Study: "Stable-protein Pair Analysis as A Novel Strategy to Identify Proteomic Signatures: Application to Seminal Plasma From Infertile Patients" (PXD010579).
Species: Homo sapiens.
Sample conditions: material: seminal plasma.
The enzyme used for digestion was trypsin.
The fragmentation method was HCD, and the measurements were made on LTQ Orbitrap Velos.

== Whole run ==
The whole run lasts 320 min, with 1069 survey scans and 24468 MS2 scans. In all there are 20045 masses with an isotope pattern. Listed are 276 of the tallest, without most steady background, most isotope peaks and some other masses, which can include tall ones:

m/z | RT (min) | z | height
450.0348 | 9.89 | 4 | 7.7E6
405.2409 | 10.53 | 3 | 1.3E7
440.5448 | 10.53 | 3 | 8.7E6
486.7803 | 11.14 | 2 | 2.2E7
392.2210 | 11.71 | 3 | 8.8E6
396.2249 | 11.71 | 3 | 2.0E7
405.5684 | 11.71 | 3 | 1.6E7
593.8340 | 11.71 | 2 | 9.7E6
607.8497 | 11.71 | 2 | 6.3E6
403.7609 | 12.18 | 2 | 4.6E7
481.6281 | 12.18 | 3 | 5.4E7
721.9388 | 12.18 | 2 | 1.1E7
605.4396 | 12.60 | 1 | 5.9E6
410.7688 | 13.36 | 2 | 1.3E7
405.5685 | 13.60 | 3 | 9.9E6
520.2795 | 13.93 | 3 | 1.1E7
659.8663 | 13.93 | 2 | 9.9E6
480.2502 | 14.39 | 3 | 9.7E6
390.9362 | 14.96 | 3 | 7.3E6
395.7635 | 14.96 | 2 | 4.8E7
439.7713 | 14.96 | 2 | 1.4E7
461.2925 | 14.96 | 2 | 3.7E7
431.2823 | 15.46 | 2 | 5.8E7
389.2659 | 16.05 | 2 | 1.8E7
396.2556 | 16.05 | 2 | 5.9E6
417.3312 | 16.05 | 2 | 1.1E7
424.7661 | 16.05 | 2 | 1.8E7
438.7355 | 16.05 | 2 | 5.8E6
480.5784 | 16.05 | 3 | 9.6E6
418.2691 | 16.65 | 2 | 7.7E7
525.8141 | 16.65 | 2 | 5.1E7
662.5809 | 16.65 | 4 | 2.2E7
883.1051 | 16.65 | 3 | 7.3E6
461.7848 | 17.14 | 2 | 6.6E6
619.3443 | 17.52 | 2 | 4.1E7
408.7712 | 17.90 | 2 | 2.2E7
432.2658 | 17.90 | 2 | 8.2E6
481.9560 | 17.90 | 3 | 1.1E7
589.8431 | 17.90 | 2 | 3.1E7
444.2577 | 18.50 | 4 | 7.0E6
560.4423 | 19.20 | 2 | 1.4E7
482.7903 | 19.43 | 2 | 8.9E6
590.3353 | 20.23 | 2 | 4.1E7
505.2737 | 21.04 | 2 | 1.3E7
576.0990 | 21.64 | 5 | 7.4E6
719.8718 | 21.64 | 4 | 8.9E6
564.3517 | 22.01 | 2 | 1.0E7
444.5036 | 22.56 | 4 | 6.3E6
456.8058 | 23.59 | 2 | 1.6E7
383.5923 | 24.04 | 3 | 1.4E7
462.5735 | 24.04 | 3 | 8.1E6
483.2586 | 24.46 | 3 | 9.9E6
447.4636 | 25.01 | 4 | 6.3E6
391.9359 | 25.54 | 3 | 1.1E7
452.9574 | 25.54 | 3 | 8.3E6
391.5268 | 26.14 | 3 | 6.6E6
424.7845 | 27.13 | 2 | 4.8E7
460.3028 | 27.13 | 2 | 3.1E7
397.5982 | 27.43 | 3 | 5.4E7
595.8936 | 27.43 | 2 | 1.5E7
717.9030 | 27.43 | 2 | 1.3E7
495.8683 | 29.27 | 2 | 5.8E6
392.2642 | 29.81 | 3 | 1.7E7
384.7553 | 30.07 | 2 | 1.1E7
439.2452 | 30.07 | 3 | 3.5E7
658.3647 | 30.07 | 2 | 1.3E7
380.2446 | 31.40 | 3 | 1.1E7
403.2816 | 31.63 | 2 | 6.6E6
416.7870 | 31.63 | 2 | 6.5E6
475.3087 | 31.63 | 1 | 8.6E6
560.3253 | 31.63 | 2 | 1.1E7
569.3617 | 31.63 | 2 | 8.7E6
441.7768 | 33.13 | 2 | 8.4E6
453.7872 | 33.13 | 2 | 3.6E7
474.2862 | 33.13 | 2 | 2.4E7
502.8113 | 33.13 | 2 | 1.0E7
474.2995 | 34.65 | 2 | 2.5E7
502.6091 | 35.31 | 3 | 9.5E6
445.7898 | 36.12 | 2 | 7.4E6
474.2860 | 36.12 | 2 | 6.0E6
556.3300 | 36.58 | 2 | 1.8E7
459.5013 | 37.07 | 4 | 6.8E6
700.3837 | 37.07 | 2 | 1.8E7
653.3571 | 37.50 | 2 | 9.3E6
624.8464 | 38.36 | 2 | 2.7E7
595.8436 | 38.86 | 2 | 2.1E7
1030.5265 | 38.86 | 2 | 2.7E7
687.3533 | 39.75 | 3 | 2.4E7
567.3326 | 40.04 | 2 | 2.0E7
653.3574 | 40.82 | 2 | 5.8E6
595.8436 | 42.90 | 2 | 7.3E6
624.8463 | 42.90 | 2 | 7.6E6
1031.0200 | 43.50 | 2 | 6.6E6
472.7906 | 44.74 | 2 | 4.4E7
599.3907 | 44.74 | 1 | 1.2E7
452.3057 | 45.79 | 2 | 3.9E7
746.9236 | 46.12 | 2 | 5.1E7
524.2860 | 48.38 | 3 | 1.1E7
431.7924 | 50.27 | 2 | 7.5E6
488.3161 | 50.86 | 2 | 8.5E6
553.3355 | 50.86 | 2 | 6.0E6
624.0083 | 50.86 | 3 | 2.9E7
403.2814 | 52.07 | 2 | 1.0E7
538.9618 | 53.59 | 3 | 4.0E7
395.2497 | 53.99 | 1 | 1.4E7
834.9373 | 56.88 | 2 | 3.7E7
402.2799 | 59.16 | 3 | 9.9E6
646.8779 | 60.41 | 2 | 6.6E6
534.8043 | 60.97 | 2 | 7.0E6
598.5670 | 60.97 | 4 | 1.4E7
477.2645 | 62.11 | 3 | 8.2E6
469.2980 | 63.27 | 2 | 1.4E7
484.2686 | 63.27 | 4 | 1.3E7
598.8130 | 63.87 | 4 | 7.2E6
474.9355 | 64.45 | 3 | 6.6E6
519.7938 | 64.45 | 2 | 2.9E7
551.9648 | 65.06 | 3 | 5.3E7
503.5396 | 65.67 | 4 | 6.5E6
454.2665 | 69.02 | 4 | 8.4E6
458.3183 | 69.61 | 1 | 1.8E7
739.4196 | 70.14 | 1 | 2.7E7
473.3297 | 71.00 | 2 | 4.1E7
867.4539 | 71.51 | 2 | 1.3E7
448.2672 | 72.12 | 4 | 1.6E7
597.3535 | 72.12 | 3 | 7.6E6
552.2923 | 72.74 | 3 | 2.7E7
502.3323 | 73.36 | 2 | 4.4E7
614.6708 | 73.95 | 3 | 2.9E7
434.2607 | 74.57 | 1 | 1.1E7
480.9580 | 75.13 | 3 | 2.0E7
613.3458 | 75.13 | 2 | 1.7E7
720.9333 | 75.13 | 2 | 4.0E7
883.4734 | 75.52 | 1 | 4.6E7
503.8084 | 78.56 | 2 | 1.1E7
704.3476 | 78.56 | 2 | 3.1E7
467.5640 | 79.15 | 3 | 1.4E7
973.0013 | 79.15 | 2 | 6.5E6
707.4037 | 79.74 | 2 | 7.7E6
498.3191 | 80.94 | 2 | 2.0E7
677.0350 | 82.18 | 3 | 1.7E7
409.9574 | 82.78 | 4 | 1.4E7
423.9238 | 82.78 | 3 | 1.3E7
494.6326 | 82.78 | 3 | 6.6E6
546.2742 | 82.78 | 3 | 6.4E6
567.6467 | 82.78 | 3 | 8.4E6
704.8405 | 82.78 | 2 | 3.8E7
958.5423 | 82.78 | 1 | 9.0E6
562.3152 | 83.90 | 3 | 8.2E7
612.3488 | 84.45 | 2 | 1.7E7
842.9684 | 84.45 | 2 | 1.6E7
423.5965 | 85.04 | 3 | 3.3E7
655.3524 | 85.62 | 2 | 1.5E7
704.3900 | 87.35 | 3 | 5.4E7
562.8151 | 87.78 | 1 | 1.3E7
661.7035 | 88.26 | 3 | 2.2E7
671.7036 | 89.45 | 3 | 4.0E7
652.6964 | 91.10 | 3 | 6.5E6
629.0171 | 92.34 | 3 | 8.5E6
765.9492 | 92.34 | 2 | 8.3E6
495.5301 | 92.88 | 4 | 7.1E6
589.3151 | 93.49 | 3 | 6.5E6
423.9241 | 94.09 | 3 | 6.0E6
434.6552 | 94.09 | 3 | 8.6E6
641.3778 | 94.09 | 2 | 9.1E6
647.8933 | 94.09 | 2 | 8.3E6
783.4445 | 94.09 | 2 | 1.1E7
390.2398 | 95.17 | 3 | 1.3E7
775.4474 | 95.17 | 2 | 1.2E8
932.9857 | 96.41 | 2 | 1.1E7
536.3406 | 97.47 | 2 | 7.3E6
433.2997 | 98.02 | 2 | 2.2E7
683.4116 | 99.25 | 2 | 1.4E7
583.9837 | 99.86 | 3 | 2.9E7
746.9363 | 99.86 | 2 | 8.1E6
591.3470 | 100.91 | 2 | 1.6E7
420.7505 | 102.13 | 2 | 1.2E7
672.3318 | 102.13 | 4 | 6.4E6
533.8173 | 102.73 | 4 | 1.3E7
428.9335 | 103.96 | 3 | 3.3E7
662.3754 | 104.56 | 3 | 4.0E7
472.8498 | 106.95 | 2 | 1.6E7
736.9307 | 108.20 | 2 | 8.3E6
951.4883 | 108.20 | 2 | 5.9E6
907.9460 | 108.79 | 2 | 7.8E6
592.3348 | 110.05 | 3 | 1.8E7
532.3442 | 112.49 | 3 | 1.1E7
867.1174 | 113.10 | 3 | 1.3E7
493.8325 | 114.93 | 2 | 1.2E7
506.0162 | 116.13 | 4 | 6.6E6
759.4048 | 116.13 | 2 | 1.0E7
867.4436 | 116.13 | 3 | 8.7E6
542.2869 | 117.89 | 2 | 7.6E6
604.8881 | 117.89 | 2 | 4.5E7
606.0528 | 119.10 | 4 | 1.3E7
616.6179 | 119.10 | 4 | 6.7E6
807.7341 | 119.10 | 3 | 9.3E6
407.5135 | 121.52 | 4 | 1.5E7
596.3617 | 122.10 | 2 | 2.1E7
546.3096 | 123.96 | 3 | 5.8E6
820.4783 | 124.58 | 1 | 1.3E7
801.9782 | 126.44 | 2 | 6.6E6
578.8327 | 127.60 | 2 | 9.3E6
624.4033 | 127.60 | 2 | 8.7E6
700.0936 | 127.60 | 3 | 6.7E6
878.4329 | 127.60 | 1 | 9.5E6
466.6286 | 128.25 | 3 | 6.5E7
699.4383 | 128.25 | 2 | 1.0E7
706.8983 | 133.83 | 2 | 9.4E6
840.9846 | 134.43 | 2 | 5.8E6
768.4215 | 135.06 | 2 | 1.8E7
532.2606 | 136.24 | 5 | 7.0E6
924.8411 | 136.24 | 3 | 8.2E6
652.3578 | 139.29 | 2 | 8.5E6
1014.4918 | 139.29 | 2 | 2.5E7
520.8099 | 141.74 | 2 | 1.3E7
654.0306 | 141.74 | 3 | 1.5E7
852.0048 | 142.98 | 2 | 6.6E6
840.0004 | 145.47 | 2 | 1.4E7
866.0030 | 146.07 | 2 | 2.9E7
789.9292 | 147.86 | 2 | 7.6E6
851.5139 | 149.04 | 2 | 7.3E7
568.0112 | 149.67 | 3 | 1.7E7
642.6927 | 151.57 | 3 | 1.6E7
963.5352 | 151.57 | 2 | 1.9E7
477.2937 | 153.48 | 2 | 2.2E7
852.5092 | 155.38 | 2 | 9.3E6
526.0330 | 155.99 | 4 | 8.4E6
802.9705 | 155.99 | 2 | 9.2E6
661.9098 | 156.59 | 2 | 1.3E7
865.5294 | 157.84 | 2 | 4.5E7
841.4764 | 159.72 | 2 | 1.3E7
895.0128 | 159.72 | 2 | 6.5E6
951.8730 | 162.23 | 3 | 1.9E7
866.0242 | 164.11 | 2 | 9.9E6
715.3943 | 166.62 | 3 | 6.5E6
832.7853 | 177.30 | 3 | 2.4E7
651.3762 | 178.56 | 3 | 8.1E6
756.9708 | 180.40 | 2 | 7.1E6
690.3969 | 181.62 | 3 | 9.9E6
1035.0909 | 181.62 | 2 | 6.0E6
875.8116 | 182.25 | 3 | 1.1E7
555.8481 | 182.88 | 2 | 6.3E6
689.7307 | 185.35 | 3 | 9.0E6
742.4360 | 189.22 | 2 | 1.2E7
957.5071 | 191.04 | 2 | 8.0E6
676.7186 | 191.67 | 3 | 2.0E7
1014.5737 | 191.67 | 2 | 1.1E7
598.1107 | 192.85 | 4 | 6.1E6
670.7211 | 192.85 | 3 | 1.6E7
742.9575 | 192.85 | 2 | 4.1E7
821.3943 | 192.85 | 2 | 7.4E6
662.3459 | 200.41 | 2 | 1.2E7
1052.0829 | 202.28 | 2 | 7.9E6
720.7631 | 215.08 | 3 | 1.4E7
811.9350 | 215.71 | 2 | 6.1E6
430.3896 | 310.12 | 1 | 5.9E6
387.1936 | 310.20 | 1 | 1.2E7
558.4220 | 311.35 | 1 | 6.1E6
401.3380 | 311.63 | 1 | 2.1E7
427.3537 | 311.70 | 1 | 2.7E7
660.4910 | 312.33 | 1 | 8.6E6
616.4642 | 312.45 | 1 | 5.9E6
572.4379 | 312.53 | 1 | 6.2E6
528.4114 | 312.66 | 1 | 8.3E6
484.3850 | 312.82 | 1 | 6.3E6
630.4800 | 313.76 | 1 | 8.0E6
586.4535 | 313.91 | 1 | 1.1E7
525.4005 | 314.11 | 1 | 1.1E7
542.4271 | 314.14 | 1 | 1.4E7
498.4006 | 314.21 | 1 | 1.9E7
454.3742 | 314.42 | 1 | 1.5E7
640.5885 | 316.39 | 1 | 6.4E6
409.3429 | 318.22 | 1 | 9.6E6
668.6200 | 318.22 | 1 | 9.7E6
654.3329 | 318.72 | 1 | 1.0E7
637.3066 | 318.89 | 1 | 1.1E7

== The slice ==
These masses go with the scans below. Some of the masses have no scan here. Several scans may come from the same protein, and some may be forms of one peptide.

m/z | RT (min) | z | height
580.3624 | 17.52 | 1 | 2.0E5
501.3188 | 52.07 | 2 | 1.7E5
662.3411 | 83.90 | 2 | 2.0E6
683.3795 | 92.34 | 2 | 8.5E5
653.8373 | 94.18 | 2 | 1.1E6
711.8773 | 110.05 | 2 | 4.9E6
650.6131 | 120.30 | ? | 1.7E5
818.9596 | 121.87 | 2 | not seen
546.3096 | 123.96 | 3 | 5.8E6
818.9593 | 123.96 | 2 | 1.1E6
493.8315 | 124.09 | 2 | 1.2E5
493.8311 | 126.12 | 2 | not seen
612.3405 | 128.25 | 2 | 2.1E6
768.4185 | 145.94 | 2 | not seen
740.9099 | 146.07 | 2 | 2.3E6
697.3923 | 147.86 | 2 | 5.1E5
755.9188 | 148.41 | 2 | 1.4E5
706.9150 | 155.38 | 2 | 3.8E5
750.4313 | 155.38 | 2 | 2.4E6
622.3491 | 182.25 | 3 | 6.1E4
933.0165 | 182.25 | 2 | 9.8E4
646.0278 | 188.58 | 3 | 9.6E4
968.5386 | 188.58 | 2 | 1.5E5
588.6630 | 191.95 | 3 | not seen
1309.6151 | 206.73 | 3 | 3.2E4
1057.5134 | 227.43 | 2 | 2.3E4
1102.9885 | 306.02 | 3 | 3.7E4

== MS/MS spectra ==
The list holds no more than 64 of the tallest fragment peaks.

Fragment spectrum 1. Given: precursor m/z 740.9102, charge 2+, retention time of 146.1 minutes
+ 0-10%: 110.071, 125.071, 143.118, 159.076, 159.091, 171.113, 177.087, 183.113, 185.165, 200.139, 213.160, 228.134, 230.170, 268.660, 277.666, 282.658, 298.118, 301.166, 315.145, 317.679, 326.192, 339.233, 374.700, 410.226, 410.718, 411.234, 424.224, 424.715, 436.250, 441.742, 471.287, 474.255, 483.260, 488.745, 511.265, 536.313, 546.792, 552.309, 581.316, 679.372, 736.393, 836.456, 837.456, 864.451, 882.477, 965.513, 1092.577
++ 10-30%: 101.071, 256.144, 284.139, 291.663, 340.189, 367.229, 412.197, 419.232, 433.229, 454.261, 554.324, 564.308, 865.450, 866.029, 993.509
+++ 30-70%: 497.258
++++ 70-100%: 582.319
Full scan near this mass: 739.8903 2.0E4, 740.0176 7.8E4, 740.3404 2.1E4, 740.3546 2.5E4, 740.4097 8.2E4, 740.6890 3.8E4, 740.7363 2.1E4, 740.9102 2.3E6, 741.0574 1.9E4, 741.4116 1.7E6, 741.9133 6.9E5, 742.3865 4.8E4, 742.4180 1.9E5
Matched peaks: y2 (177.087); b1 (367.229); b2 (454.261); b3 (582.319); b4 (679.372); b5 (865.450); b5^2 (433.229); b6 (993.509); b6^2 (497.258); b7 (1092.577); b7^2 (546.792); y2-H2O (159.076); y8-NH3 (882.477); b2-H2O (436.250); b3-H2O (564.308); b5-H2O^2 (424.224); b5-NH3^2 (424.715); b6-NH3^2 (488.745); a1 (339.233); a3 (554.324); a5 (837.456); a6 (965.513); int VA-CO (143.118); int VA (171.113); int VL-CO (185.165); int QV-CO (200.139); int VL (213.160); int QV (228.134); int PW-CO (256.144); int PW (284.139); int WQ (315.145); int QPW (412.197); int PWQV (511.265); imm. Q (101.071); imm. H (110.071); imm. W (159.091); cleaved tag (230.170)
Candidate sequences:
- [TMT6plex]-HSQPWQVLVAS (0.99)

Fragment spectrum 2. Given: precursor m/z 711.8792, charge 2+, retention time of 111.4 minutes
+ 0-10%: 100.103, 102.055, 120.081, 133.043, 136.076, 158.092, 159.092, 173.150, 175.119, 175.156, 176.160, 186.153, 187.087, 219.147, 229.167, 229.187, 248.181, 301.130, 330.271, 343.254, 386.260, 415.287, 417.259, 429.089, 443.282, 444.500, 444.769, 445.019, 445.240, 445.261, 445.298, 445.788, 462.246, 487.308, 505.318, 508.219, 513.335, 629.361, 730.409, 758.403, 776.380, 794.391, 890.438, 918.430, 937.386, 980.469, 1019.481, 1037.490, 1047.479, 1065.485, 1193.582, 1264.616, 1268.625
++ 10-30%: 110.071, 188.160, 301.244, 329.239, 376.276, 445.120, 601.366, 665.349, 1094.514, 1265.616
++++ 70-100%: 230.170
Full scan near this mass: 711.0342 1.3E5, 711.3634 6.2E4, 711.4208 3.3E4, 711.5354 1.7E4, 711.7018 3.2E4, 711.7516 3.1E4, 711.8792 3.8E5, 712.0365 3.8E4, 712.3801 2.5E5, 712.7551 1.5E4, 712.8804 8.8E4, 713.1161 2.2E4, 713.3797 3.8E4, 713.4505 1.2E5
Matched peaks: y1 (376.276); y2 (505.318); y3 (665.349); y4 (794.391); y5 (980.469); y6 (1037.490); y7 (1094.514); b1 (329.239); b2 (386.260); b3 (443.282); b4 (629.361); b5 (758.403); b6 (918.430); b7 (1047.479); y2-H2O (487.308); y4-H2O (776.380); y6-H2O (1019.481); a1 (301.244); a3 (415.287); a4 (601.366); a5 (730.409); a6 (890.438); int GGW (301.130); imm. E (102.055); imm. C(cam) (133.043); imm. W (159.092); cleaved tag (230.170)
Candidate sequences:
- [TMT6plex]-VGGWEC[Carbamidomethyl]EK[TMT6plex] (0.99)

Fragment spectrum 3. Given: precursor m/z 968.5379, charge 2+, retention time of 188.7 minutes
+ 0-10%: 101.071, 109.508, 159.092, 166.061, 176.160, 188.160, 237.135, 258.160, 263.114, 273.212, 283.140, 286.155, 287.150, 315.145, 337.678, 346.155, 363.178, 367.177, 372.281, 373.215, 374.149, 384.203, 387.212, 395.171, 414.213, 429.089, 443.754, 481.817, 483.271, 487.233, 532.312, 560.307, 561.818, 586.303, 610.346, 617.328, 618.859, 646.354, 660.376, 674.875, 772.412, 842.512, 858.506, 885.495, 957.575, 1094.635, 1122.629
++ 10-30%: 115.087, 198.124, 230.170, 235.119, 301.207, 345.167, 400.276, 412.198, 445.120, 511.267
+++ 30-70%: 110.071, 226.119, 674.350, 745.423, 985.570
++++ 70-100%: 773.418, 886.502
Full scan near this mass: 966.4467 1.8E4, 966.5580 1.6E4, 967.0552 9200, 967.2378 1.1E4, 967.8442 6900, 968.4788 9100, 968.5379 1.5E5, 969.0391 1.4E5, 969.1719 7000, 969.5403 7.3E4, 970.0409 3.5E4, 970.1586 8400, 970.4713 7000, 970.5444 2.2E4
Matched peaks: y12^2 (660.376); b1 (301.207); b2 (400.276); b3 (560.307); b4 (617.328); b5 (674.350); b6 (773.418); b7 (886.502); b8 (985.570); b9 (1122.629); b9^2 (561.818); b10^2 (610.346); a1 (273.212); a2 (372.281); a3 (532.312); a5 (646.354); a6 (745.423); a7 (858.506); a8 (957.575); a9 (1094.635); int PQ-CO (198.124); int PQ (226.119); int HP (235.119); int VH (237.135); int WV-CO (258.160); int WV (286.155); int QW-CO (287.150); int QW (315.145); int HPQ (363.178); int VC[Carbamidomethyl]GG (374.149); int PQW (412.198); int QWV (414.213); int PQWV (511.267); imm. Q (101.071); imm. H (110.071); imm. W (159.092); cleaved tag (230.170)
Candidate sequences:
- [TMT6plex]-AVC[Carbamidomethyl]GGVLVHPQWVLTA (0.99)

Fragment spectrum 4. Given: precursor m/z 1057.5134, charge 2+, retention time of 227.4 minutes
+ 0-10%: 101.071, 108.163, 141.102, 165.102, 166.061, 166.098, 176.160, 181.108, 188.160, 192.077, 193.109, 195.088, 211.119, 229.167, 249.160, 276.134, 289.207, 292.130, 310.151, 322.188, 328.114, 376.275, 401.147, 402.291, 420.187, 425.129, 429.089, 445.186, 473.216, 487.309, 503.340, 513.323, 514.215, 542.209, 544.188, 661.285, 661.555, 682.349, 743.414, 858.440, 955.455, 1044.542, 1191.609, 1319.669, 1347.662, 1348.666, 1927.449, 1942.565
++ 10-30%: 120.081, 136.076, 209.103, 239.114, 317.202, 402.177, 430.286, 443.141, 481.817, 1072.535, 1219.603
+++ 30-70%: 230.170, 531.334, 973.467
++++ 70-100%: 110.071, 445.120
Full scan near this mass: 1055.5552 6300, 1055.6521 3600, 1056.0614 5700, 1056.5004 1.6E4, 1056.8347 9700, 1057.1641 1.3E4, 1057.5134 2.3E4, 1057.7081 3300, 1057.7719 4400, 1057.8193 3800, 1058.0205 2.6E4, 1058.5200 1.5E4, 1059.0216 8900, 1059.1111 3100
Matched peaks: y3 (420.187); b1 (317.202); b2 (430.286); b3 (531.334); b5 (743.414); b6 (858.440); b7 (973.467); b8 (1072.535); b9 (1219.603); b10 (1347.662); y3-H2O (402.177); y4-H2O (473.216); b3-H2O (513.323); b7-H2O (955.455); a1 (289.207); a2 (402.291); a3 (503.340); a8 (1044.542); a9 (1191.609); a10 (1319.669); int AH-CO (181.108); int AH (209.103); int HT-CO (211.119); int HT (239.114); int FQ (276.134); int QY (292.130); int AHT (310.151); int LAH (322.188); int PDD (328.114); int PDDD (443.141); int PDDDV (542.209); imm. Q (101.071); imm. H (110.071); imm. F (120.081); imm. Y (136.076); cleaved tag (230.170); b10 isotope (1348.666)
Candidate sequences:
- [TMT6plex]-SLTPDDDVFQYLAHTY (0.99)

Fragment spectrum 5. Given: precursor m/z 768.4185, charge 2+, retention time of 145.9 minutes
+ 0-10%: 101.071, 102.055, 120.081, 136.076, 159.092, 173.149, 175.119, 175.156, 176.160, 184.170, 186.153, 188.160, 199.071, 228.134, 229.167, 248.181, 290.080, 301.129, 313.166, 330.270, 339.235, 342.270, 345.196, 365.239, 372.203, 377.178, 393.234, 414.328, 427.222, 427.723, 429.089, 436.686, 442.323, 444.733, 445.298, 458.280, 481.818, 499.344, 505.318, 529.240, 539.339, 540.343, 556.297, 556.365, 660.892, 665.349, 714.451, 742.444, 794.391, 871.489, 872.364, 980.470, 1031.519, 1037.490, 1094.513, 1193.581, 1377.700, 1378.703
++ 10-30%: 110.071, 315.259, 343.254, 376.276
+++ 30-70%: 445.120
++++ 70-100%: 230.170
Relative to scan 2, this peptide measures about 113.08 Da heavier. Shared peaks include scan 2's y1, y2, y3, y4, y5, y6 and y7. Shifted by that mass: scan 2's b1 to 442.323 (b2 here), b2 to 499.344 (b3 here), b3 to 556.365 (b4 here), b4 to 742.444 (b5 here), b5 to 871.489 (b6 here).
Matched peaks: y1 (376.276); y2 (505.318); y3 (665.349); y4 (794.391); y5 (980.470); y6 (1037.490); y7 (1094.513); y8 (1193.581); b1 (343.254); b2 (442.323); b3 (499.344); b4 (556.365); b5 (742.444); b6 (871.489); b7 (1031.519); a1 (315.259); a2 (414.328); a5 (714.451); int GGW (301.129); imm. E (102.055); imm. W (159.092); cleaved tag (230.170)
Candidate sequences:
- [TMT6plex]-IVGGWEC[Carbamidomethyl]EK[TMT6plex] (0.99)

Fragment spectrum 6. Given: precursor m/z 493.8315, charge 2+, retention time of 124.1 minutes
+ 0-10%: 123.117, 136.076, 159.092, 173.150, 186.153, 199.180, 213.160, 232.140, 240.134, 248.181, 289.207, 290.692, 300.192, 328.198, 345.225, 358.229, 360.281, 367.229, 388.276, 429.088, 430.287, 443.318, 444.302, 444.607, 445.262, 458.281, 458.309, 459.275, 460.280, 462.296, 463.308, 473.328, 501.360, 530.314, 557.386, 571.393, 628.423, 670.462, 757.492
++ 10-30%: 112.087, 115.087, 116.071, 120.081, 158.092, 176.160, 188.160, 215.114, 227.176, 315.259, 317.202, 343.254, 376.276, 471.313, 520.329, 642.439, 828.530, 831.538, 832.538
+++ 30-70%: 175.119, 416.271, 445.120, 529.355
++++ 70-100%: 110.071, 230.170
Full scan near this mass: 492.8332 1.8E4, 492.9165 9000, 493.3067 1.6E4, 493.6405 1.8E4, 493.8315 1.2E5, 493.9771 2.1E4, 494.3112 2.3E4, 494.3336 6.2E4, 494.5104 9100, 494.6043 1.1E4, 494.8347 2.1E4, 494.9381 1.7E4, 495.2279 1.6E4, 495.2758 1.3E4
Matched peaks: y1 (175.119); y2 (232.140); y3 (345.225); y4 (458.309); y5 (571.393); y6 (670.462); b1 (317.202); b2 (416.271); b3 (529.355); b4 (642.439); y1-NH3 (158.092); y2-NH3 (215.114); y3-NH3 (328.198); a1 (289.207); a2 (388.276); a3 (501.360); imm. R-NH3 (112.087); cleaved tag (230.170)
Candidate sequences:
- [TMT6plex]-SVILLGR (0.99)

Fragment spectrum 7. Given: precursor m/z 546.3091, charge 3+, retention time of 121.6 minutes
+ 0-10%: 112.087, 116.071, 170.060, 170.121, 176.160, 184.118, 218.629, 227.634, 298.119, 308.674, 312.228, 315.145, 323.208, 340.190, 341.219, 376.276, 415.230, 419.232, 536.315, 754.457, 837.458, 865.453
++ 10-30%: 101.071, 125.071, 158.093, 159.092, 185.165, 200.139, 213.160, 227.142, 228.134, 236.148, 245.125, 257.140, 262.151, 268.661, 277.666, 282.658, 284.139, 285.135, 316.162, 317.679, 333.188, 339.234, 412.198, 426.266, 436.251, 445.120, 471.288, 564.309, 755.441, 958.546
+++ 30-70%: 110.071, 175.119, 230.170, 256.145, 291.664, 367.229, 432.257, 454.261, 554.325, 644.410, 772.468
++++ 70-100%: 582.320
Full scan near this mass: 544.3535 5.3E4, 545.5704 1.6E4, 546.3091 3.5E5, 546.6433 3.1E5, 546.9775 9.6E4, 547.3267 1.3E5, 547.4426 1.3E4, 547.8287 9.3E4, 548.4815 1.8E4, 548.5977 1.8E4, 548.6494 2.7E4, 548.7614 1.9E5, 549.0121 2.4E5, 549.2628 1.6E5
Compared with scan 1, the neutral mass is about 156.10 Da heavier. Recurring here: scan 1's b1, b2, b3 and b5. Shifted by that mass: that scan's y2 to 333.188 (y3 here).
Matched peaks: y1 (175.119); y2 (262.151); y3 (333.188); y4 (432.257); y6 (644.410); y7 (772.468); y8 (958.546); b1 (367.229); b1^2 (184.118); b2 (454.261); b2^2 (227.634); b3 (582.320); b3^2 (291.664); b4^2 (340.190); b5 (865.453); y1-NH3 (158.093); y2-NH3 (245.125); y3-NH3 (316.162); y4-NH3 (415.230); y7-H2O (754.457); y7-NH3 (755.441); b2-H2O (436.251); b2-H2O^2 (218.629); b3-H2O (564.309); b3-H2O^2 (282.658); a1 (339.234); a2 (426.266); a3 (554.325); a5 (837.458); int VL-CO (185.165); int QV-CO (200.139); int VL (213.160); int QV (228.134); int PW-CO (256.145); int PW (284.139); int VLV (312.228); int WQ (315.145); int QVL (341.219); int QPW (412.198); imm. Q (101.071); imm. H (110.071); imm. R-NH3 (112.087); imm. W (159.092); cleaved tag (230.170)
Candidate sequences:
- [TMT6plex]-HSQPWQVLVASR (0.99)

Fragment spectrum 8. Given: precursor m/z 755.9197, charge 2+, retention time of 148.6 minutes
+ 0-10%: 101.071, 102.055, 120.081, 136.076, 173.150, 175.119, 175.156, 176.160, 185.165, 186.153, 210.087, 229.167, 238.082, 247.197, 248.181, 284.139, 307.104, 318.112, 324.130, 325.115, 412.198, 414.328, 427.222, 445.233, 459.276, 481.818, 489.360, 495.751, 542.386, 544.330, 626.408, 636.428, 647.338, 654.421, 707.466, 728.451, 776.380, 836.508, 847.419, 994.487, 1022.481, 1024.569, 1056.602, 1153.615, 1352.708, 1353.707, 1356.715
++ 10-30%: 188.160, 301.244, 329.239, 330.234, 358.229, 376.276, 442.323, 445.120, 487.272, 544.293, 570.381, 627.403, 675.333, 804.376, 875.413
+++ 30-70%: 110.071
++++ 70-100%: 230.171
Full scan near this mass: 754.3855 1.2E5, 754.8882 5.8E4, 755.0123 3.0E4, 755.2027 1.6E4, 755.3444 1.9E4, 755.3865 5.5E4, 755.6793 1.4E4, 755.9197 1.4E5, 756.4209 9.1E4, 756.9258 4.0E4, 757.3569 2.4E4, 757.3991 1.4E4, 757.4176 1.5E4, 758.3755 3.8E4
Matched peaks: y1 (376.276); y2 (489.360); y3 (636.428); y4 (707.466); y5 (836.508); y7 (1024.569); y8 (1153.615); b1 (358.229); b2 (487.272); b3 (544.293); b4 (675.333); b5 (804.376); b6 (875.413); b7 (1022.481); a1 (330.234); a2 (459.276); a4 (647.338); a5 (776.380); a6 (847.419); a7 (994.487); int EGM (318.112); imm. Q (101.071); imm. E (102.055); imm. F (120.081); cleaved tag (230.171)
Candidate sequences:
- [TMT6plex]-QEGMEAFLK[TMT6plex] (0.99)

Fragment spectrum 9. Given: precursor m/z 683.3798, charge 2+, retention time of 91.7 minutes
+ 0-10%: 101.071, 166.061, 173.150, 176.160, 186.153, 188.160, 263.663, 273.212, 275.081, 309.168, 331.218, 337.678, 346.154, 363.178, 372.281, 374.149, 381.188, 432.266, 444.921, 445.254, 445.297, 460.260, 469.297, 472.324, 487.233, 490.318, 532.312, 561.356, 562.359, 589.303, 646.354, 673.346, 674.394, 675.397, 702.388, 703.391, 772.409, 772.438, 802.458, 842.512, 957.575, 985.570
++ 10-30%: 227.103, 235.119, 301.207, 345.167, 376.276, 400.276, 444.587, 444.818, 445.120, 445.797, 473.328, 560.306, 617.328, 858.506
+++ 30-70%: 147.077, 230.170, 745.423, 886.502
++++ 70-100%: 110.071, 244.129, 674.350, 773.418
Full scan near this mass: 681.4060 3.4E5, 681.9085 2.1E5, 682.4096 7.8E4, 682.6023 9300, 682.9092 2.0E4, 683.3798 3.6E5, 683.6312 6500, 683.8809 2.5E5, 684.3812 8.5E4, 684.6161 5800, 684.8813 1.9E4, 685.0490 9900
Relative to scan 3, the neutral mass is about 570.32 Da lighter. Shared peaks include that scan's b1, b2, b3, b4, b5, b6, b7 and b8.
Matched peaks: y1 (147.077); y2 (244.129); y3 (381.188); b1 (301.207); b2 (400.276); b3 (560.306); b4 (617.328); b5 (674.350); b6 (773.418); b7 (886.502); b8 (985.570); y2-NH3 (227.103); y3-H2O (363.178); a1 (273.212); a2 (372.281); a3 (532.312); a5 (646.354); a6 (745.423); a7 (858.506); a8 (957.575); int HP (235.119); int C[Carbamidomethyl]GG (275.081); int VC[Carbamidomethyl]GG (374.149); imm. Q (101.071); imm. H (110.071); cleaved tag (230.170)
Candidate sequences:
- [TMT6plex]-AVC[Carbamidomethyl]GGVLVHPQ (0.99)

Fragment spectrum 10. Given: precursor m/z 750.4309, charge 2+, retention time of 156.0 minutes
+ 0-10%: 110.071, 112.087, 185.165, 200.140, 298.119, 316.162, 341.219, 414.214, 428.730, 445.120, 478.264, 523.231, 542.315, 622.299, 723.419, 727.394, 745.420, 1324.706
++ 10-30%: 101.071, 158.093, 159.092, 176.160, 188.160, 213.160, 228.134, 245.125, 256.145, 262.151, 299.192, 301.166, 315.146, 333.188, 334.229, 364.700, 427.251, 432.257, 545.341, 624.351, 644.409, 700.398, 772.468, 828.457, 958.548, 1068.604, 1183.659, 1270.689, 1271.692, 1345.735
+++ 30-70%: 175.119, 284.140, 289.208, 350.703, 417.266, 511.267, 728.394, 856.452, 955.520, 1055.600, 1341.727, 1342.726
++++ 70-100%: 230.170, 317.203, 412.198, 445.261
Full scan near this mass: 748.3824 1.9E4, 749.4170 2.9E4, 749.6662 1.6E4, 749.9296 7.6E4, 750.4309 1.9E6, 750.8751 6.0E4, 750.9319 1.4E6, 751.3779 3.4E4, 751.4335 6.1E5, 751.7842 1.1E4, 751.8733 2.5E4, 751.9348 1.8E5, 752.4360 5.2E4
Against scan 7, the neutral mass is about 137.06 Da lighter. Shared peaks include that scan's y1, y2, y3, y4, y6, y7 and y8. Moved by the same mass: scan 7's b2 to 317.203 (b1 here), b3 to 445.261 (b2 here), b5 to 728.394 (b4 here).
Matched peaks: y1 (175.119); y2 (262.151); y3 (333.188); y4 (432.257); y5 (545.341); y6 (644.409); y7 (772.468); y8 (958.548); y9 (1055.600); y10 (1183.659); b1 (317.203); b2 (445.261); b3 (542.315); b4 (728.394); b5 (856.452); b6 (955.520); b7 (1068.604); y1-NH3 (158.093); y2-NH3 (245.125); y3-NH3 (316.162); b2-H2O (427.251); a1 (289.208); a2 (417.266); a4 (700.398); a5 (828.457); int VL-CO (185.165); int QV-CO (200.140); int VL (213.160); int QV (228.134); int PW-CO (256.145); int PW (284.140); int WQ (315.146); int QVL (341.219); int QPW (412.198); int WQV (414.214); int PWQV (511.267); int PWQVL (624.351); int PWQVLV (723.419); imm. Q (101.071); imm. R-NH3 (112.087); imm. W (159.092); cleaved tag (230.170)
Candidate sequences:
- [TMT6plex]-SQPWQVLVASR (0.99)

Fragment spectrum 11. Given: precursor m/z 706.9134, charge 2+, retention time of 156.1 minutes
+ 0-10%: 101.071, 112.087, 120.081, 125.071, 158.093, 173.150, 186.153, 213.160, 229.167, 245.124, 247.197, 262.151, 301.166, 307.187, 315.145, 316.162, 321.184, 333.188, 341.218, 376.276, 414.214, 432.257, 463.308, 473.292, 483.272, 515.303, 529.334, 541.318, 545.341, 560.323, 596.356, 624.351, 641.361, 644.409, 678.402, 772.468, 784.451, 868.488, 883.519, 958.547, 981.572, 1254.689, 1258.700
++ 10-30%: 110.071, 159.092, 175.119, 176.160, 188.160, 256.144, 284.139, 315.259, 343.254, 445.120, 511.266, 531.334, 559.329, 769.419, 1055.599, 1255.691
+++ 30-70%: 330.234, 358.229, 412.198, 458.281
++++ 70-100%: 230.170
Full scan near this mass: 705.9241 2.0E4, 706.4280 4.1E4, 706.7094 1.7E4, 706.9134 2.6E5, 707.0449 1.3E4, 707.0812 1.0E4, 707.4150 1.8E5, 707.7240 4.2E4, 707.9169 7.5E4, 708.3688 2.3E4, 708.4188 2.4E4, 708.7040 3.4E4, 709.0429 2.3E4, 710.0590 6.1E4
Against scan 10, this peptide measures about 87.03 Da lighter. The two peak together, so the shorter may have broken off the longer in the ion source. Shared peaks include scan 10's y2, y3, y4, y5, y6, y7, y8 and y9. Moved by the same mass: scan 10's b2 to 358.229 (b1 here), b4 to 641.361 (b3 here), b5 to 769.419 (b4 here), b6 to 868.488 (b5 here), b7 to 981.572 (b6 here).
Matched peaks: y1 (175.119); y2 (262.151); y3 (333.188); y4 (432.257); y5 (545.341); y6 (644.409); y7 (772.468); y8 (958.547); y9 (1055.599); b1 (358.229); b3 (641.361); b4 (769.419); b5 (868.488); b6 (981.572); y1-NH3 (158.093); y2-NH3 (245.124); y3-NH3 (316.162); a1 (330.234); int QVL (341.218); int PWQ (412.198); int WQV (414.214); int PWQV (511.266); int PWQVL (624.351); imm. Q (101.071); imm. R-NH3 (112.087); imm. W (159.092); cleaved tag (230.170)
Candidate sequences:
- [TMT6plex]-QPWQVLVASR (0.99)

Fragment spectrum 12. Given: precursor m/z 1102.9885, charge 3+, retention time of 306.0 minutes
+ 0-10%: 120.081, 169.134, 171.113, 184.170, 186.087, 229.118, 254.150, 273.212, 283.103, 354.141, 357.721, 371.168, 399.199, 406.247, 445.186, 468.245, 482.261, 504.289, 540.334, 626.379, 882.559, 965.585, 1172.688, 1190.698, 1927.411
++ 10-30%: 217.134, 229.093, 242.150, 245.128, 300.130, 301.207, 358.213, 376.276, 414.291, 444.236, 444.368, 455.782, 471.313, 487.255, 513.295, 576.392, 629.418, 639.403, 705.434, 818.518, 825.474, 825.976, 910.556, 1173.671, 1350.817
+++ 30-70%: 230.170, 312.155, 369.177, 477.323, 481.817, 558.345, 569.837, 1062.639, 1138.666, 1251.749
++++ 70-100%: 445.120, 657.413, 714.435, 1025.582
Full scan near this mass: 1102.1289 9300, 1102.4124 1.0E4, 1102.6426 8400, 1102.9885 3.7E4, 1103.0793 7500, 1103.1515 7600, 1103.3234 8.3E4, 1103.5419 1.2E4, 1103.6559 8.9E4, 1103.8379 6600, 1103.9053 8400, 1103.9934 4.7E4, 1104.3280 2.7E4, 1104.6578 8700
Matched peaks: y1 (376.276); y2 (477.323); y3 (576.392); y4 (705.434); y5 (818.518); y6 (965.585); y7 (1062.639); y8 (1190.698); b1 (301.207); b2 (414.291); b3 (471.313); b4 (558.345); b5 (657.413); b6 (714.435); b8 (910.556); b9 (1025.582); b10 (1138.666); b11 (1251.749); b12 (1350.817); y8-H2O (1172.688); y8-NH3 (1173.671); b4-H2O (540.334); b5-H2O (639.403); a1 (273.212); a5 (629.418); a8 (882.559); int LG (171.113); int NA (186.087); int PF-CO (217.134); int NN (229.093); int DL (229.118); int LQ (242.150); int PF (245.128); int VGP (254.150); int NNA (300.130); int PVD (312.155); int PFL (358.213); int GPVD (369.177); int NNAA (371.168); int VNNA (399.199); int PFLE (487.255); imm. F (120.081); cleaved tag (230.170)
Candidate sequences:
- [TMT6plex]-ALGSVGPVDLLVNNAAVALLQPFLEVTK[TMT6plex] (0.99)

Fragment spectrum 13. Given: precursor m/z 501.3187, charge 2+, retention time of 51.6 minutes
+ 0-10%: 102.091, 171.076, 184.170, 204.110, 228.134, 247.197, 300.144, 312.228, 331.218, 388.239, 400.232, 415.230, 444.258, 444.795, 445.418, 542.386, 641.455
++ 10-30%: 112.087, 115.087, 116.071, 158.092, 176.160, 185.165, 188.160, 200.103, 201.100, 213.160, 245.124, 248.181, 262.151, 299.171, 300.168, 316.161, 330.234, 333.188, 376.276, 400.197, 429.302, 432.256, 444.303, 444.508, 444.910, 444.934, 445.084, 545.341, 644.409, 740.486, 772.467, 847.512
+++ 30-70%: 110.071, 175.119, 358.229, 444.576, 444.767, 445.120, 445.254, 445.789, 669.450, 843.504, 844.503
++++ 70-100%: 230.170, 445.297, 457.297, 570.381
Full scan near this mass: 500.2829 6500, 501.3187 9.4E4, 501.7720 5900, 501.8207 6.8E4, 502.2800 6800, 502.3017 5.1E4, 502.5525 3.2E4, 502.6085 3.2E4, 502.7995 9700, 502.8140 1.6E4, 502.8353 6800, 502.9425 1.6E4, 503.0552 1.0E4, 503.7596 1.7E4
Relative to scan 11, this peptide measures about 411.19 Da lighter. The peaks in common include scan 11's b1, y1, y2, y3, y4, y5 and y6. Moved by the same mass: scan 11's b5 to 457.297 (b2 here), b6 to 570.381 (b3 here).
Matched peaks: y1 (175.119); y2 (262.151); y3 (333.188); y4 (432.256); y5 (545.341); y6 (644.409); b1 (358.229); b2 (457.297); b3 (570.381); b4 (669.450); b5 (740.486); y1-NH3 (158.092); y2-NH3 (245.124); y3-NH3 (316.161); y4-NH3 (415.230); a1 (330.234); a2 (429.302); a3 (542.386); a4 (641.455); int VLV (312.228); imm. R-NH3 (112.087); cleaved tag (230.170)
Candidate sequences:
- [TMT6plex]-QVLVASR (0.99)

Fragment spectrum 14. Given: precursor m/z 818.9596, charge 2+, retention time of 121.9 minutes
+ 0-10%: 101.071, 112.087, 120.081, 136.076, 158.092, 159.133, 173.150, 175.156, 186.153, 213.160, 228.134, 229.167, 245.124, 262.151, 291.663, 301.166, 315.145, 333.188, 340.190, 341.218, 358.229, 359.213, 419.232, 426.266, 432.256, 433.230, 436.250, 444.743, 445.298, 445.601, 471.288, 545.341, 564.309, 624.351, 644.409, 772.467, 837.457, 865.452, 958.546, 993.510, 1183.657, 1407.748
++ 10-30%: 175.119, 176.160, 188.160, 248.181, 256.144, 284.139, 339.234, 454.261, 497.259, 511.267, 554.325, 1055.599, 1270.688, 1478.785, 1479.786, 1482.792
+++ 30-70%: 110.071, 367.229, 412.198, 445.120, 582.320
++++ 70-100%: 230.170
Same neutral mass as scan 7, in a different charge state and at about the same time. Recurring here: scan 7's b5, y1, y2, y3, y4, y6, y7 and y8.
Matched peaks: y1 (175.119); y2 (262.151); y3 (333.188); y4 (432.256); y5 (545.341); y6 (644.409); y7 (772.467); y8 (958.546); y9 (1055.599); y10 (1183.657); y11 (1270.688); b1 (367.229); b2 (454.261); b3 (582.320); b5 (865.452); b6 (993.510); b6^2 (497.259); y1-NH3 (158.092); y2-NH3 (245.124); b2-H2O (436.250); b3-H2O (564.309); a1 (339.234); a2 (426.266); a3 (554.325); a5 (837.457); int VL (213.160); int QV (228.134); int PW-CO (256.144); int PW (284.139); int WQ (315.145); int QVL (341.218); int QPW (412.198); int PWQV (511.267); int PWQVL (624.351); imm. Q (101.071); imm. H (110.071); imm. R-NH3 (112.087); cleaved tag (230.170)
Candidate sequences:
- [TMT6plex]-HSQPWQVLVASR (0.99)

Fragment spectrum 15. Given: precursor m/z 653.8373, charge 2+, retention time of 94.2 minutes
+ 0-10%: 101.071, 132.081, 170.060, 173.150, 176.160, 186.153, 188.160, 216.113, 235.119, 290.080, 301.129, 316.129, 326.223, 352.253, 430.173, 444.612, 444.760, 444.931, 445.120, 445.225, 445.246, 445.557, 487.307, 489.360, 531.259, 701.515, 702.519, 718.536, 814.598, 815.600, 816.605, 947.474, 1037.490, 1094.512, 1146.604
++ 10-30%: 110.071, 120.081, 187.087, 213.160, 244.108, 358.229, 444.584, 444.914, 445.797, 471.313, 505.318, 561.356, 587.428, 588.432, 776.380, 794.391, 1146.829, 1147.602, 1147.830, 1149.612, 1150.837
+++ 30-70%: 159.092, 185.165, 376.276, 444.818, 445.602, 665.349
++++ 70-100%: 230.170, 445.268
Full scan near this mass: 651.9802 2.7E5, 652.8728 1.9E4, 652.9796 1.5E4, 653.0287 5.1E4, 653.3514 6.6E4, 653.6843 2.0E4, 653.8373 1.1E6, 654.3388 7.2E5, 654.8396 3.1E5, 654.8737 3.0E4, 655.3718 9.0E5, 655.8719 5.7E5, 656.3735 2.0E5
Compared with scan 5, this peptide measures about 229.16 Da lighter. The peaks in common include scan 5's y1, y2, y3, y4, y6 and y7. Shifted by that mass: scan 5's b2 to 213.160.
Matched peaks: y1 (376.276); y2 (505.318); y3 (665.349); y4 (794.391); y6 (1037.490); y7 (1094.512); b2 (213.160); y2-H2O (487.307); y4-H2O (776.380); a2 (185.165); int GGW (301.129); int GGWE (430.173); imm. W (159.092); cleaved tag (230.170)
Candidate sequences:
- IVGGWEC[Carbamidomethyl]EK[TMT6plex] (0.99)

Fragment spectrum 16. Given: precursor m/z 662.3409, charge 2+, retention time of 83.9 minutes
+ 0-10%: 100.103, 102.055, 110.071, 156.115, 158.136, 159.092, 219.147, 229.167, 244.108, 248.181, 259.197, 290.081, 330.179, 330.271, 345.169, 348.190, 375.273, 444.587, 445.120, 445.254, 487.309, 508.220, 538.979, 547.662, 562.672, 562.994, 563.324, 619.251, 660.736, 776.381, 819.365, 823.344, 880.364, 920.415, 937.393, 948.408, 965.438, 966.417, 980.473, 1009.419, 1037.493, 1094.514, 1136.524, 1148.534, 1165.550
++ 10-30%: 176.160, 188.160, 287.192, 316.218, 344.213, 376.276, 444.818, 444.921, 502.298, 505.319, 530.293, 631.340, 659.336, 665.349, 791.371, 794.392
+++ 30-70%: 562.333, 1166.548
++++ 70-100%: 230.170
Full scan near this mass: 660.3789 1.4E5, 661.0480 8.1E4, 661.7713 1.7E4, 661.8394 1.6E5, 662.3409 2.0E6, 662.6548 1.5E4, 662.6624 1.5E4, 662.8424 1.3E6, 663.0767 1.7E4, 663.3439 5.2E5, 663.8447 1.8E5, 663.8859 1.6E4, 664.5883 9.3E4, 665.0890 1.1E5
Compared with scan 15, the neutral mass is about 17.01 Da heavier. Shared peaks include scan 15's y1, y2, y3, y4 and y6.
Matched peaks: y1 (376.276); y2 (505.319); y3 (665.349); y4 (794.392); y5 (980.473); y6 (1037.493); b1 (287.192); b2 (344.213); b3 (530.293); b4 (659.336); b5 (819.365); b6 (948.408); y2-H2O (487.309); y4-H2O (776.381); a1 (259.197); a2 (316.218); a3 (502.298); a4 (631.340); a5 (791.371); a6 (920.415); imm. E (102.055); imm. W (159.092); cleaved tag (230.170)
Candidate sequences:
- [TMT6plex]-GGWEC[Carbamidomethyl]EK[TMT6plex] (0.99)

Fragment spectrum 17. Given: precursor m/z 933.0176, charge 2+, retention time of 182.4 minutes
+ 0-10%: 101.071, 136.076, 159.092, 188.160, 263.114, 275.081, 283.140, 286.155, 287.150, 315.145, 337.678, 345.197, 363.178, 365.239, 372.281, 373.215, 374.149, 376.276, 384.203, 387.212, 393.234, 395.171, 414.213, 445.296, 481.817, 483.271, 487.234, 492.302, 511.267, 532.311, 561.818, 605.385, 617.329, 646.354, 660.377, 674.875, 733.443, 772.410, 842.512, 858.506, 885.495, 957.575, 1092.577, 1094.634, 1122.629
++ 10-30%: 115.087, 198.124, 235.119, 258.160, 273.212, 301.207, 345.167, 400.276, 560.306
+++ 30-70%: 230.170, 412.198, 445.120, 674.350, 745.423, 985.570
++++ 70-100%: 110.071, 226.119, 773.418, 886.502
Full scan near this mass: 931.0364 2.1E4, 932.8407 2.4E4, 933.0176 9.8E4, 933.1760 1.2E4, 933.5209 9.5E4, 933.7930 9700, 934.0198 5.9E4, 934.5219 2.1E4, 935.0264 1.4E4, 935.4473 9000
Relative to scan 3, this peptide measures about 71.04 Da lighter. Shared peaks include that scan's b3, b4, b5, b6, b7, b8, b9 and b9^2.
Matched peaks: y5 (646.354); b1 (301.207); b2 (400.276); b3 (560.306); b4 (617.329); b5 (674.350); b6 (773.418); b7 (886.502); b8 (985.570); b9 (1122.629); b9^2 (561.818); a1 (273.212); a2 (372.281); a3 (532.311); a6 (745.423); a7 (858.506); a8 (957.575); a9 (1094.634); int PQ-CO (198.124); int PQ (226.119); int HP (235.119); int WV-CO (258.160); int C[Carbamidomethyl]GG (275.081); int WV (286.155); int QW-CO (287.150); int QW (315.145); int HPQ (363.178); int VC[Carbamidomethyl]GG (374.149); int PQW (412.198); int QWV (414.213); int PQWV (511.267); imm. Q (101.071); imm. H (110.071); imm. W (159.092); cleaved tag (230.170)
Candidate sequences:
- [TMT6plex]-AVC[Carbamidomethyl]GGVLVHPQWVLT (0.99)

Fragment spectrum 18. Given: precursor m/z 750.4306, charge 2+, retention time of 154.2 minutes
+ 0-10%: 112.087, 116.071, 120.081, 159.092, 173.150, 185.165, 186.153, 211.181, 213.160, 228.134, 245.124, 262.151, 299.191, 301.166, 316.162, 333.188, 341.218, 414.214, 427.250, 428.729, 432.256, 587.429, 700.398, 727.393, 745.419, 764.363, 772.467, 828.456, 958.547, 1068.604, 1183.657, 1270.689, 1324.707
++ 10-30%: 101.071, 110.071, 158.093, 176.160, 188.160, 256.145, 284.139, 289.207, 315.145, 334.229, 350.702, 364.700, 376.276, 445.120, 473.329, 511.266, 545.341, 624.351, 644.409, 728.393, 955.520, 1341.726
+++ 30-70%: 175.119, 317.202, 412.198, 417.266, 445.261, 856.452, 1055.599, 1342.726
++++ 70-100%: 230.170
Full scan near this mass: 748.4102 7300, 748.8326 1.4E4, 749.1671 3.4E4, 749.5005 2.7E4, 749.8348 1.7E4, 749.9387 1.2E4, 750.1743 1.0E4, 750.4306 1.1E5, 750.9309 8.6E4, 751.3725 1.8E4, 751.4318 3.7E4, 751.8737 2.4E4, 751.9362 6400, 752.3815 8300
Same precursor as scan 10, but 2 min earlier. Shared peaks include scan 10's y3, y4, y5, y6, y7, y8, y9 and y10.
Matched peaks: y1 (175.119); y2 (262.151); y3 (333.188); y4 (432.256); y5 (545.341); y6 (644.409); y7 (772.467); y8 (958.547); y9 (1055.599); y10 (1183.657); b1 (317.202); b2 (445.261); b4 (728.393); b5 (856.452); b6 (955.520); b7 (1068.604); y1-NH3 (158.093); y2-NH3 (245.124); y3-NH3 (316.162); b2-H2O (427.250); a1 (289.207); a2 (417.266); a4 (700.398); a5 (828.456); int VL-CO (185.165); int VL (213.160); int QV (228.134); int PW-CO (256.145); int PW (284.139); int WQ (315.145); int QVL (341.218); int QPW (412.198); int WQV (414.214); int PWQV (511.266); int PWQVL (624.351); imm. Q (101.071); imm. R-NH3 (112.087); imm. W (159.092); cleaved tag (230.170)
Candidate sequences:
- [TMT6plex]-SQPWQVLVASR (0.99)

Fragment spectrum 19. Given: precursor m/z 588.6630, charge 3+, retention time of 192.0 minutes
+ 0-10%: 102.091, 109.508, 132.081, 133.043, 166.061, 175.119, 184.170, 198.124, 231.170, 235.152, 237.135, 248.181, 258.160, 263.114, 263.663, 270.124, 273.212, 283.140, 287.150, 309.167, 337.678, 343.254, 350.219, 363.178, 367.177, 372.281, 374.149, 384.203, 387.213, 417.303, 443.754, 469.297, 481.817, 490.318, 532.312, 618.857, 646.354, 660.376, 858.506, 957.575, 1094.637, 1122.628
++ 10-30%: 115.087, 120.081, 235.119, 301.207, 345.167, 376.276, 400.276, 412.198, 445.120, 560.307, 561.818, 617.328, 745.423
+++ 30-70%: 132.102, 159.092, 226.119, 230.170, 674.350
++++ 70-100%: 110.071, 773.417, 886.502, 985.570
Relative to scan 17, the neutral mass is about 101.05 Da lighter. Shared peaks include that scan's b3, b4, b5, b6, b7, b8, b9 and b9^2.
Matched peaks: y1 (132.102); y2 (231.170); b1 (301.207); b2 (400.276); b3 (560.307); b4 (617.328); b5 (674.350); b6 (773.417); b7 (886.502); b8 (985.570); b9 (1122.628); b9^2 (561.818); a1 (273.212); a2 (372.281); a3 (532.312); a5 (646.354); a6 (745.423); a7 (858.506); a8 (957.575); a9 (1094.637); int PQ-CO (198.124); int PQ (226.119); int HP (235.119); int VH (237.135); int LVH (350.219); int HPQ (363.178); int VC[Carbamidomethyl]GG (374.149); int PQW (412.198); imm. H (110.071); imm. C(cam) (133.043); imm. W (159.092); cleaved tag (230.170)
Candidate sequences:
- [TMT6plex]-AVC[Carbamidomethyl]GGVLVHPQWVL (0.99)

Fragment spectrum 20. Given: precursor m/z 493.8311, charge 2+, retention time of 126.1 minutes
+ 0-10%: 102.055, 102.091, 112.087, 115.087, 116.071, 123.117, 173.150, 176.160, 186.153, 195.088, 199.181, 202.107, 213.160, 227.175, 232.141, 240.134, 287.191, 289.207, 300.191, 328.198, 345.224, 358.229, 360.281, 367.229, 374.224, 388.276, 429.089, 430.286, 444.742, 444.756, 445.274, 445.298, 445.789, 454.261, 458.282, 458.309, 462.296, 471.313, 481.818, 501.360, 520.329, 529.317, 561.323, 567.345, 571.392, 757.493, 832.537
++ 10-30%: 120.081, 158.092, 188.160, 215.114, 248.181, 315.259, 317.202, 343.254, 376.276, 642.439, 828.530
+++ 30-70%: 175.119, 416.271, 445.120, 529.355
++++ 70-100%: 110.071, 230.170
The same precursor as scan 6, but 2 min later. Shared peaks include that scan's b2, b3, b4, y1, y2, y3, y4 and y5.
Matched peaks: y1 (175.119); y2 (232.141); y3 (345.224); y4 (458.309); y5 (571.392); b1 (317.202); b2 (416.271); b3 (529.355); b4 (642.439); y1-NH3 (158.092); y2-NH3 (215.114); y3-NH3 (328.198); a1 (289.207); a2 (388.276); a3 (501.360); imm. R-NH3 (112.087); cleaved tag (230.170)
Candidate sequences:
- [TMT6plex]-SVILLGR (0.99)

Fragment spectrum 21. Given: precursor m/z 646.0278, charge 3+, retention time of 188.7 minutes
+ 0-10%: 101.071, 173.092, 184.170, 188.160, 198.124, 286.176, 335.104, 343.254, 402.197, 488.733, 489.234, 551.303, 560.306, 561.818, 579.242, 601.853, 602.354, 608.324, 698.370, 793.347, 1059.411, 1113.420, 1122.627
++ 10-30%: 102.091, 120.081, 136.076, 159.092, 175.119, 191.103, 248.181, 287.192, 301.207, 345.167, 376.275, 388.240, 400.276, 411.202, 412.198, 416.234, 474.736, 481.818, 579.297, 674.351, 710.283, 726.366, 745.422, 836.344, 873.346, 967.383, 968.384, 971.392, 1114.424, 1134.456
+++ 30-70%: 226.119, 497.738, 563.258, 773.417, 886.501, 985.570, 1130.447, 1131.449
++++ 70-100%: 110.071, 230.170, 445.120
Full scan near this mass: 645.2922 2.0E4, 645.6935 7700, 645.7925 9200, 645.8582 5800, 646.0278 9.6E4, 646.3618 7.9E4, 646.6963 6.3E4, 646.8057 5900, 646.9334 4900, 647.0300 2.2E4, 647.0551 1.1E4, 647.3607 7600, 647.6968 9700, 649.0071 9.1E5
The same neutral mass as scan 3, at another charge and at about the same time. Recurring here: scan 3's b2, b3, b5, b6, b7, b8, b9 and b9^2.
Matched peaks: y2 (191.103); b1 (301.207); b2 (400.276); b3 (560.306); b5 (674.351); b6 (773.417); b7 (886.501); b8 (985.570); b9 (1122.627); b9^2 (561.818); y2-H2O (173.092); y3-H2O (286.176); a6 (745.422); int PQW (412.198); imm. Q (101.071); imm. H (110.071); imm. W (159.092); cleaved tag (230.170)
Candidate sequences:
- [TMT6plex]-AVC[Carbamidomethyl]GGVLVHPQWVLTA (0.99)

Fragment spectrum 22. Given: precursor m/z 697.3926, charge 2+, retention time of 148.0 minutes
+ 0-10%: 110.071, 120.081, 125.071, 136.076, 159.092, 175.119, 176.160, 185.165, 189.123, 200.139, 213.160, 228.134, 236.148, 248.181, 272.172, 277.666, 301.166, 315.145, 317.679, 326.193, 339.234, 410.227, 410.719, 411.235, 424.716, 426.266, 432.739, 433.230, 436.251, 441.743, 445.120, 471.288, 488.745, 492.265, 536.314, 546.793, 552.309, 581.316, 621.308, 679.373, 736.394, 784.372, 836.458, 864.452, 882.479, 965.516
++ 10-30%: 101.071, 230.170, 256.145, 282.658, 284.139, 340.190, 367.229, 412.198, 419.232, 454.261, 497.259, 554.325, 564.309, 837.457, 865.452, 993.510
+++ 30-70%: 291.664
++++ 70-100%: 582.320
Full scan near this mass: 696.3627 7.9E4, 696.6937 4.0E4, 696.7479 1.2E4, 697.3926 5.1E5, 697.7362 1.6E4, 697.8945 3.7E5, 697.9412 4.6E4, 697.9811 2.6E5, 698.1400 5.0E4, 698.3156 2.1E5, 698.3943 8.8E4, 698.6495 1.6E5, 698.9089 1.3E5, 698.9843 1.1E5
Against scan 1, the neutral mass is about 87.04 Da lighter. Shared peaks include that scan's b2, b3, b4, b5, b5^2, b6, b6^2 and b7^2.
Matched peaks: y2 (189.123); b1 (367.229); b2 (454.261); b3 (582.320); b4 (679.373); b5 (865.452); b5^2 (433.230); b6 (993.510); b6^2 (497.259); b7^2 (546.793); b2-H2O (436.251); b3-H2O (564.309); b5-NH3^2 (424.716); b6-NH3^2 (488.745); a1 (339.234); a2 (426.266); a3 (554.325); a5 (837.457); a6 (965.516); int VL-CO (185.165); int QV-CO (200.139); int VL (213.160); int QV (228.134); int PW-CO (256.145); int PW (284.139); int WQ (315.145); int QPW (412.198); imm. Q (101.071); imm. H (110.071); imm. W (159.092); cleaved tag (230.170)
Candidate sequences:
- [TMT6plex]-HSQPWQVLVA (0.99)

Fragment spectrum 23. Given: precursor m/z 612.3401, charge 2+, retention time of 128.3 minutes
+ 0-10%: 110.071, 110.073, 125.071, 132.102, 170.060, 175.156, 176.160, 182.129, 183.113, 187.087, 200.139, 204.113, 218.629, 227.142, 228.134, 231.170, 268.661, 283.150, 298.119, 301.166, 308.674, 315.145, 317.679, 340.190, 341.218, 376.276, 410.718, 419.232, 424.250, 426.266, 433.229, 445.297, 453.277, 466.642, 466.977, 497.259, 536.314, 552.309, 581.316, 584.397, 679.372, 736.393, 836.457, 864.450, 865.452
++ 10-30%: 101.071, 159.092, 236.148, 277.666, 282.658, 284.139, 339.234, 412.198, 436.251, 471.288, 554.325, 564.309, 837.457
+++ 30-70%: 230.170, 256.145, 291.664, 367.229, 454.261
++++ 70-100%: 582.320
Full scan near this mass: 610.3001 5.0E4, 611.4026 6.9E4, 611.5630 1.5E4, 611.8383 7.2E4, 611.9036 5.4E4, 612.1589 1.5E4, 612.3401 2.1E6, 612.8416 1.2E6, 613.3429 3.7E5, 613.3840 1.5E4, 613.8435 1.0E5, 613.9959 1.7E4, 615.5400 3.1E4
Relative to scan 22, the neutral mass is about 170.11 Da lighter. Shared peaks include scan 22's b1, b2, b3, b4, b5, b5^2 and b6^2.
Matched peaks: y1 (132.102); y2 (231.170); b1 (367.229); b2 (454.261); b3 (582.320); b4 (679.372); b4^2 (340.190); b5 (865.452); b5^2 (433.229); b6^2 (497.259); y3-H2O (341.218); b2-H2O (436.251); b3-H2O (564.309); a1 (339.234); a2 (426.266); a3 (554.325); a5 (837.457); int QV-CO (200.139); int QV (228.134); int PW-CO (256.145); int PW (284.139); int WQ (315.145); int QPW (412.198); imm. Q (101.071); imm. H (110.071); imm. W (159.092); cleaved tag (230.170)
Candidate sequences:
- [TMT6plex]-HSQPWQVL (0.99)

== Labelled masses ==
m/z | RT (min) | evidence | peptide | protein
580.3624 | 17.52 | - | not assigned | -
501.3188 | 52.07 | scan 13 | [TMT6plex]-QVLVASR | KLK3
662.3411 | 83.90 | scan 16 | [TMT6plex]-GGWEC[Carbamidomethyl]EK[TMT6plex] | KLK3 (or a close relative)
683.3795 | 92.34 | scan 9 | [TMT6plex]-AVC[Carbamidomethyl]GGVLVHPQ | KLK3
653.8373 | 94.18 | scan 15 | IVGGWEC[Carbamidomethyl]EK[TMT6plex] | KLK3 (or a close relative)
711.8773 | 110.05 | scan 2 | [TMT6plex]-VGGWEC[Carbamidomethyl]EK[TMT6plex] | KLK3 (or a close relative)
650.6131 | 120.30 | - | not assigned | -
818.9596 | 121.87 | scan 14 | [TMT6plex]-HSQPWQVLVASR | KLK3
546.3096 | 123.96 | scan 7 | [TMT6plex]-HSQPWQVLVASR | KLK3
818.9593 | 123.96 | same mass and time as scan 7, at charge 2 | [TMT6plex]-HSQPWQVLVASR | KLK3
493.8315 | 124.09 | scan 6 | [TMT6plex]-SVILLGR | KLK3
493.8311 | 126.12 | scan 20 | [TMT6plex]-SVILLGR | KLK3
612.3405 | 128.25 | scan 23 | [TMT6plex]-HSQPWQVL | KLK3
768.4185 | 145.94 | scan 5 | [TMT6plex]-IVGGWEC[Carbamidomethyl]EK[TMT6plex] | KLK3 (or a close relative)
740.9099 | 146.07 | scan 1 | [TMT6plex]-HSQPWQVLVAS | KLK3
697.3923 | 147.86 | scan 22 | [TMT6plex]-HSQPWQVLVA | KLK3
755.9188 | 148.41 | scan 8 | [TMT6plex]-QEGMEAFLK[TMT6plex] | CPM
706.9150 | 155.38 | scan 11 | [TMT6plex]-QPWQVLVASR | KLK3
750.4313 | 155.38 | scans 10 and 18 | [TMT6plex]-SQPWQVLVASR | KLK3
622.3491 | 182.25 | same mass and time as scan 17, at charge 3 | [TMT6plex]-AVC[Carbamidomethyl]GGVLVHPQWVLT | KLK3
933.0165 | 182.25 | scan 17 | [TMT6plex]-AVC[Carbamidomethyl]GGVLVHPQWVLT | KLK3
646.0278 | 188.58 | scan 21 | [TMT6plex]-AVC[Carbamidomethyl]GGVLVHPQWVLTA | KLK3
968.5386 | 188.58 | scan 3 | [TMT6plex]-AVC[Carbamidomethyl]GGVLVHPQWVLTA | KLK3
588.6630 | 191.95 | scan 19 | [TMT6plex]-AVC[Carbamidomethyl]GGVLVHPQWVL | KLK3
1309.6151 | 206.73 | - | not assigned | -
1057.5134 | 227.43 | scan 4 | [TMT6plex]-SLTPDDDVFQYLAHTY | CPM
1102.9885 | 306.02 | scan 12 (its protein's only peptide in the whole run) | [TMT6plex]-ALGSVGPVDLLVNNAAVALLQPFLEVTK[TMT6plex] | DCXR (rests on one peptide)

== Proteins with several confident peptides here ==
- Scans 1, 2, 3, 5, 6, 7, 9, 10, 11, 13, 14, 15, 16, 17, 18, 19, 20, 21, 22 and 23: 15 peptides of Prostate-specific antigen (KLK3, P07288). These scans cover residues 25-45, 48-63 and 71-77 of its 261 residues. 3 of the peptides could also come from a close relative.
- Scans 4 and 8: 2 peptides of Carboxypeptidase M (CPM, P14384). These scans cover residues 25-33 and 214-229 of its 443 residues.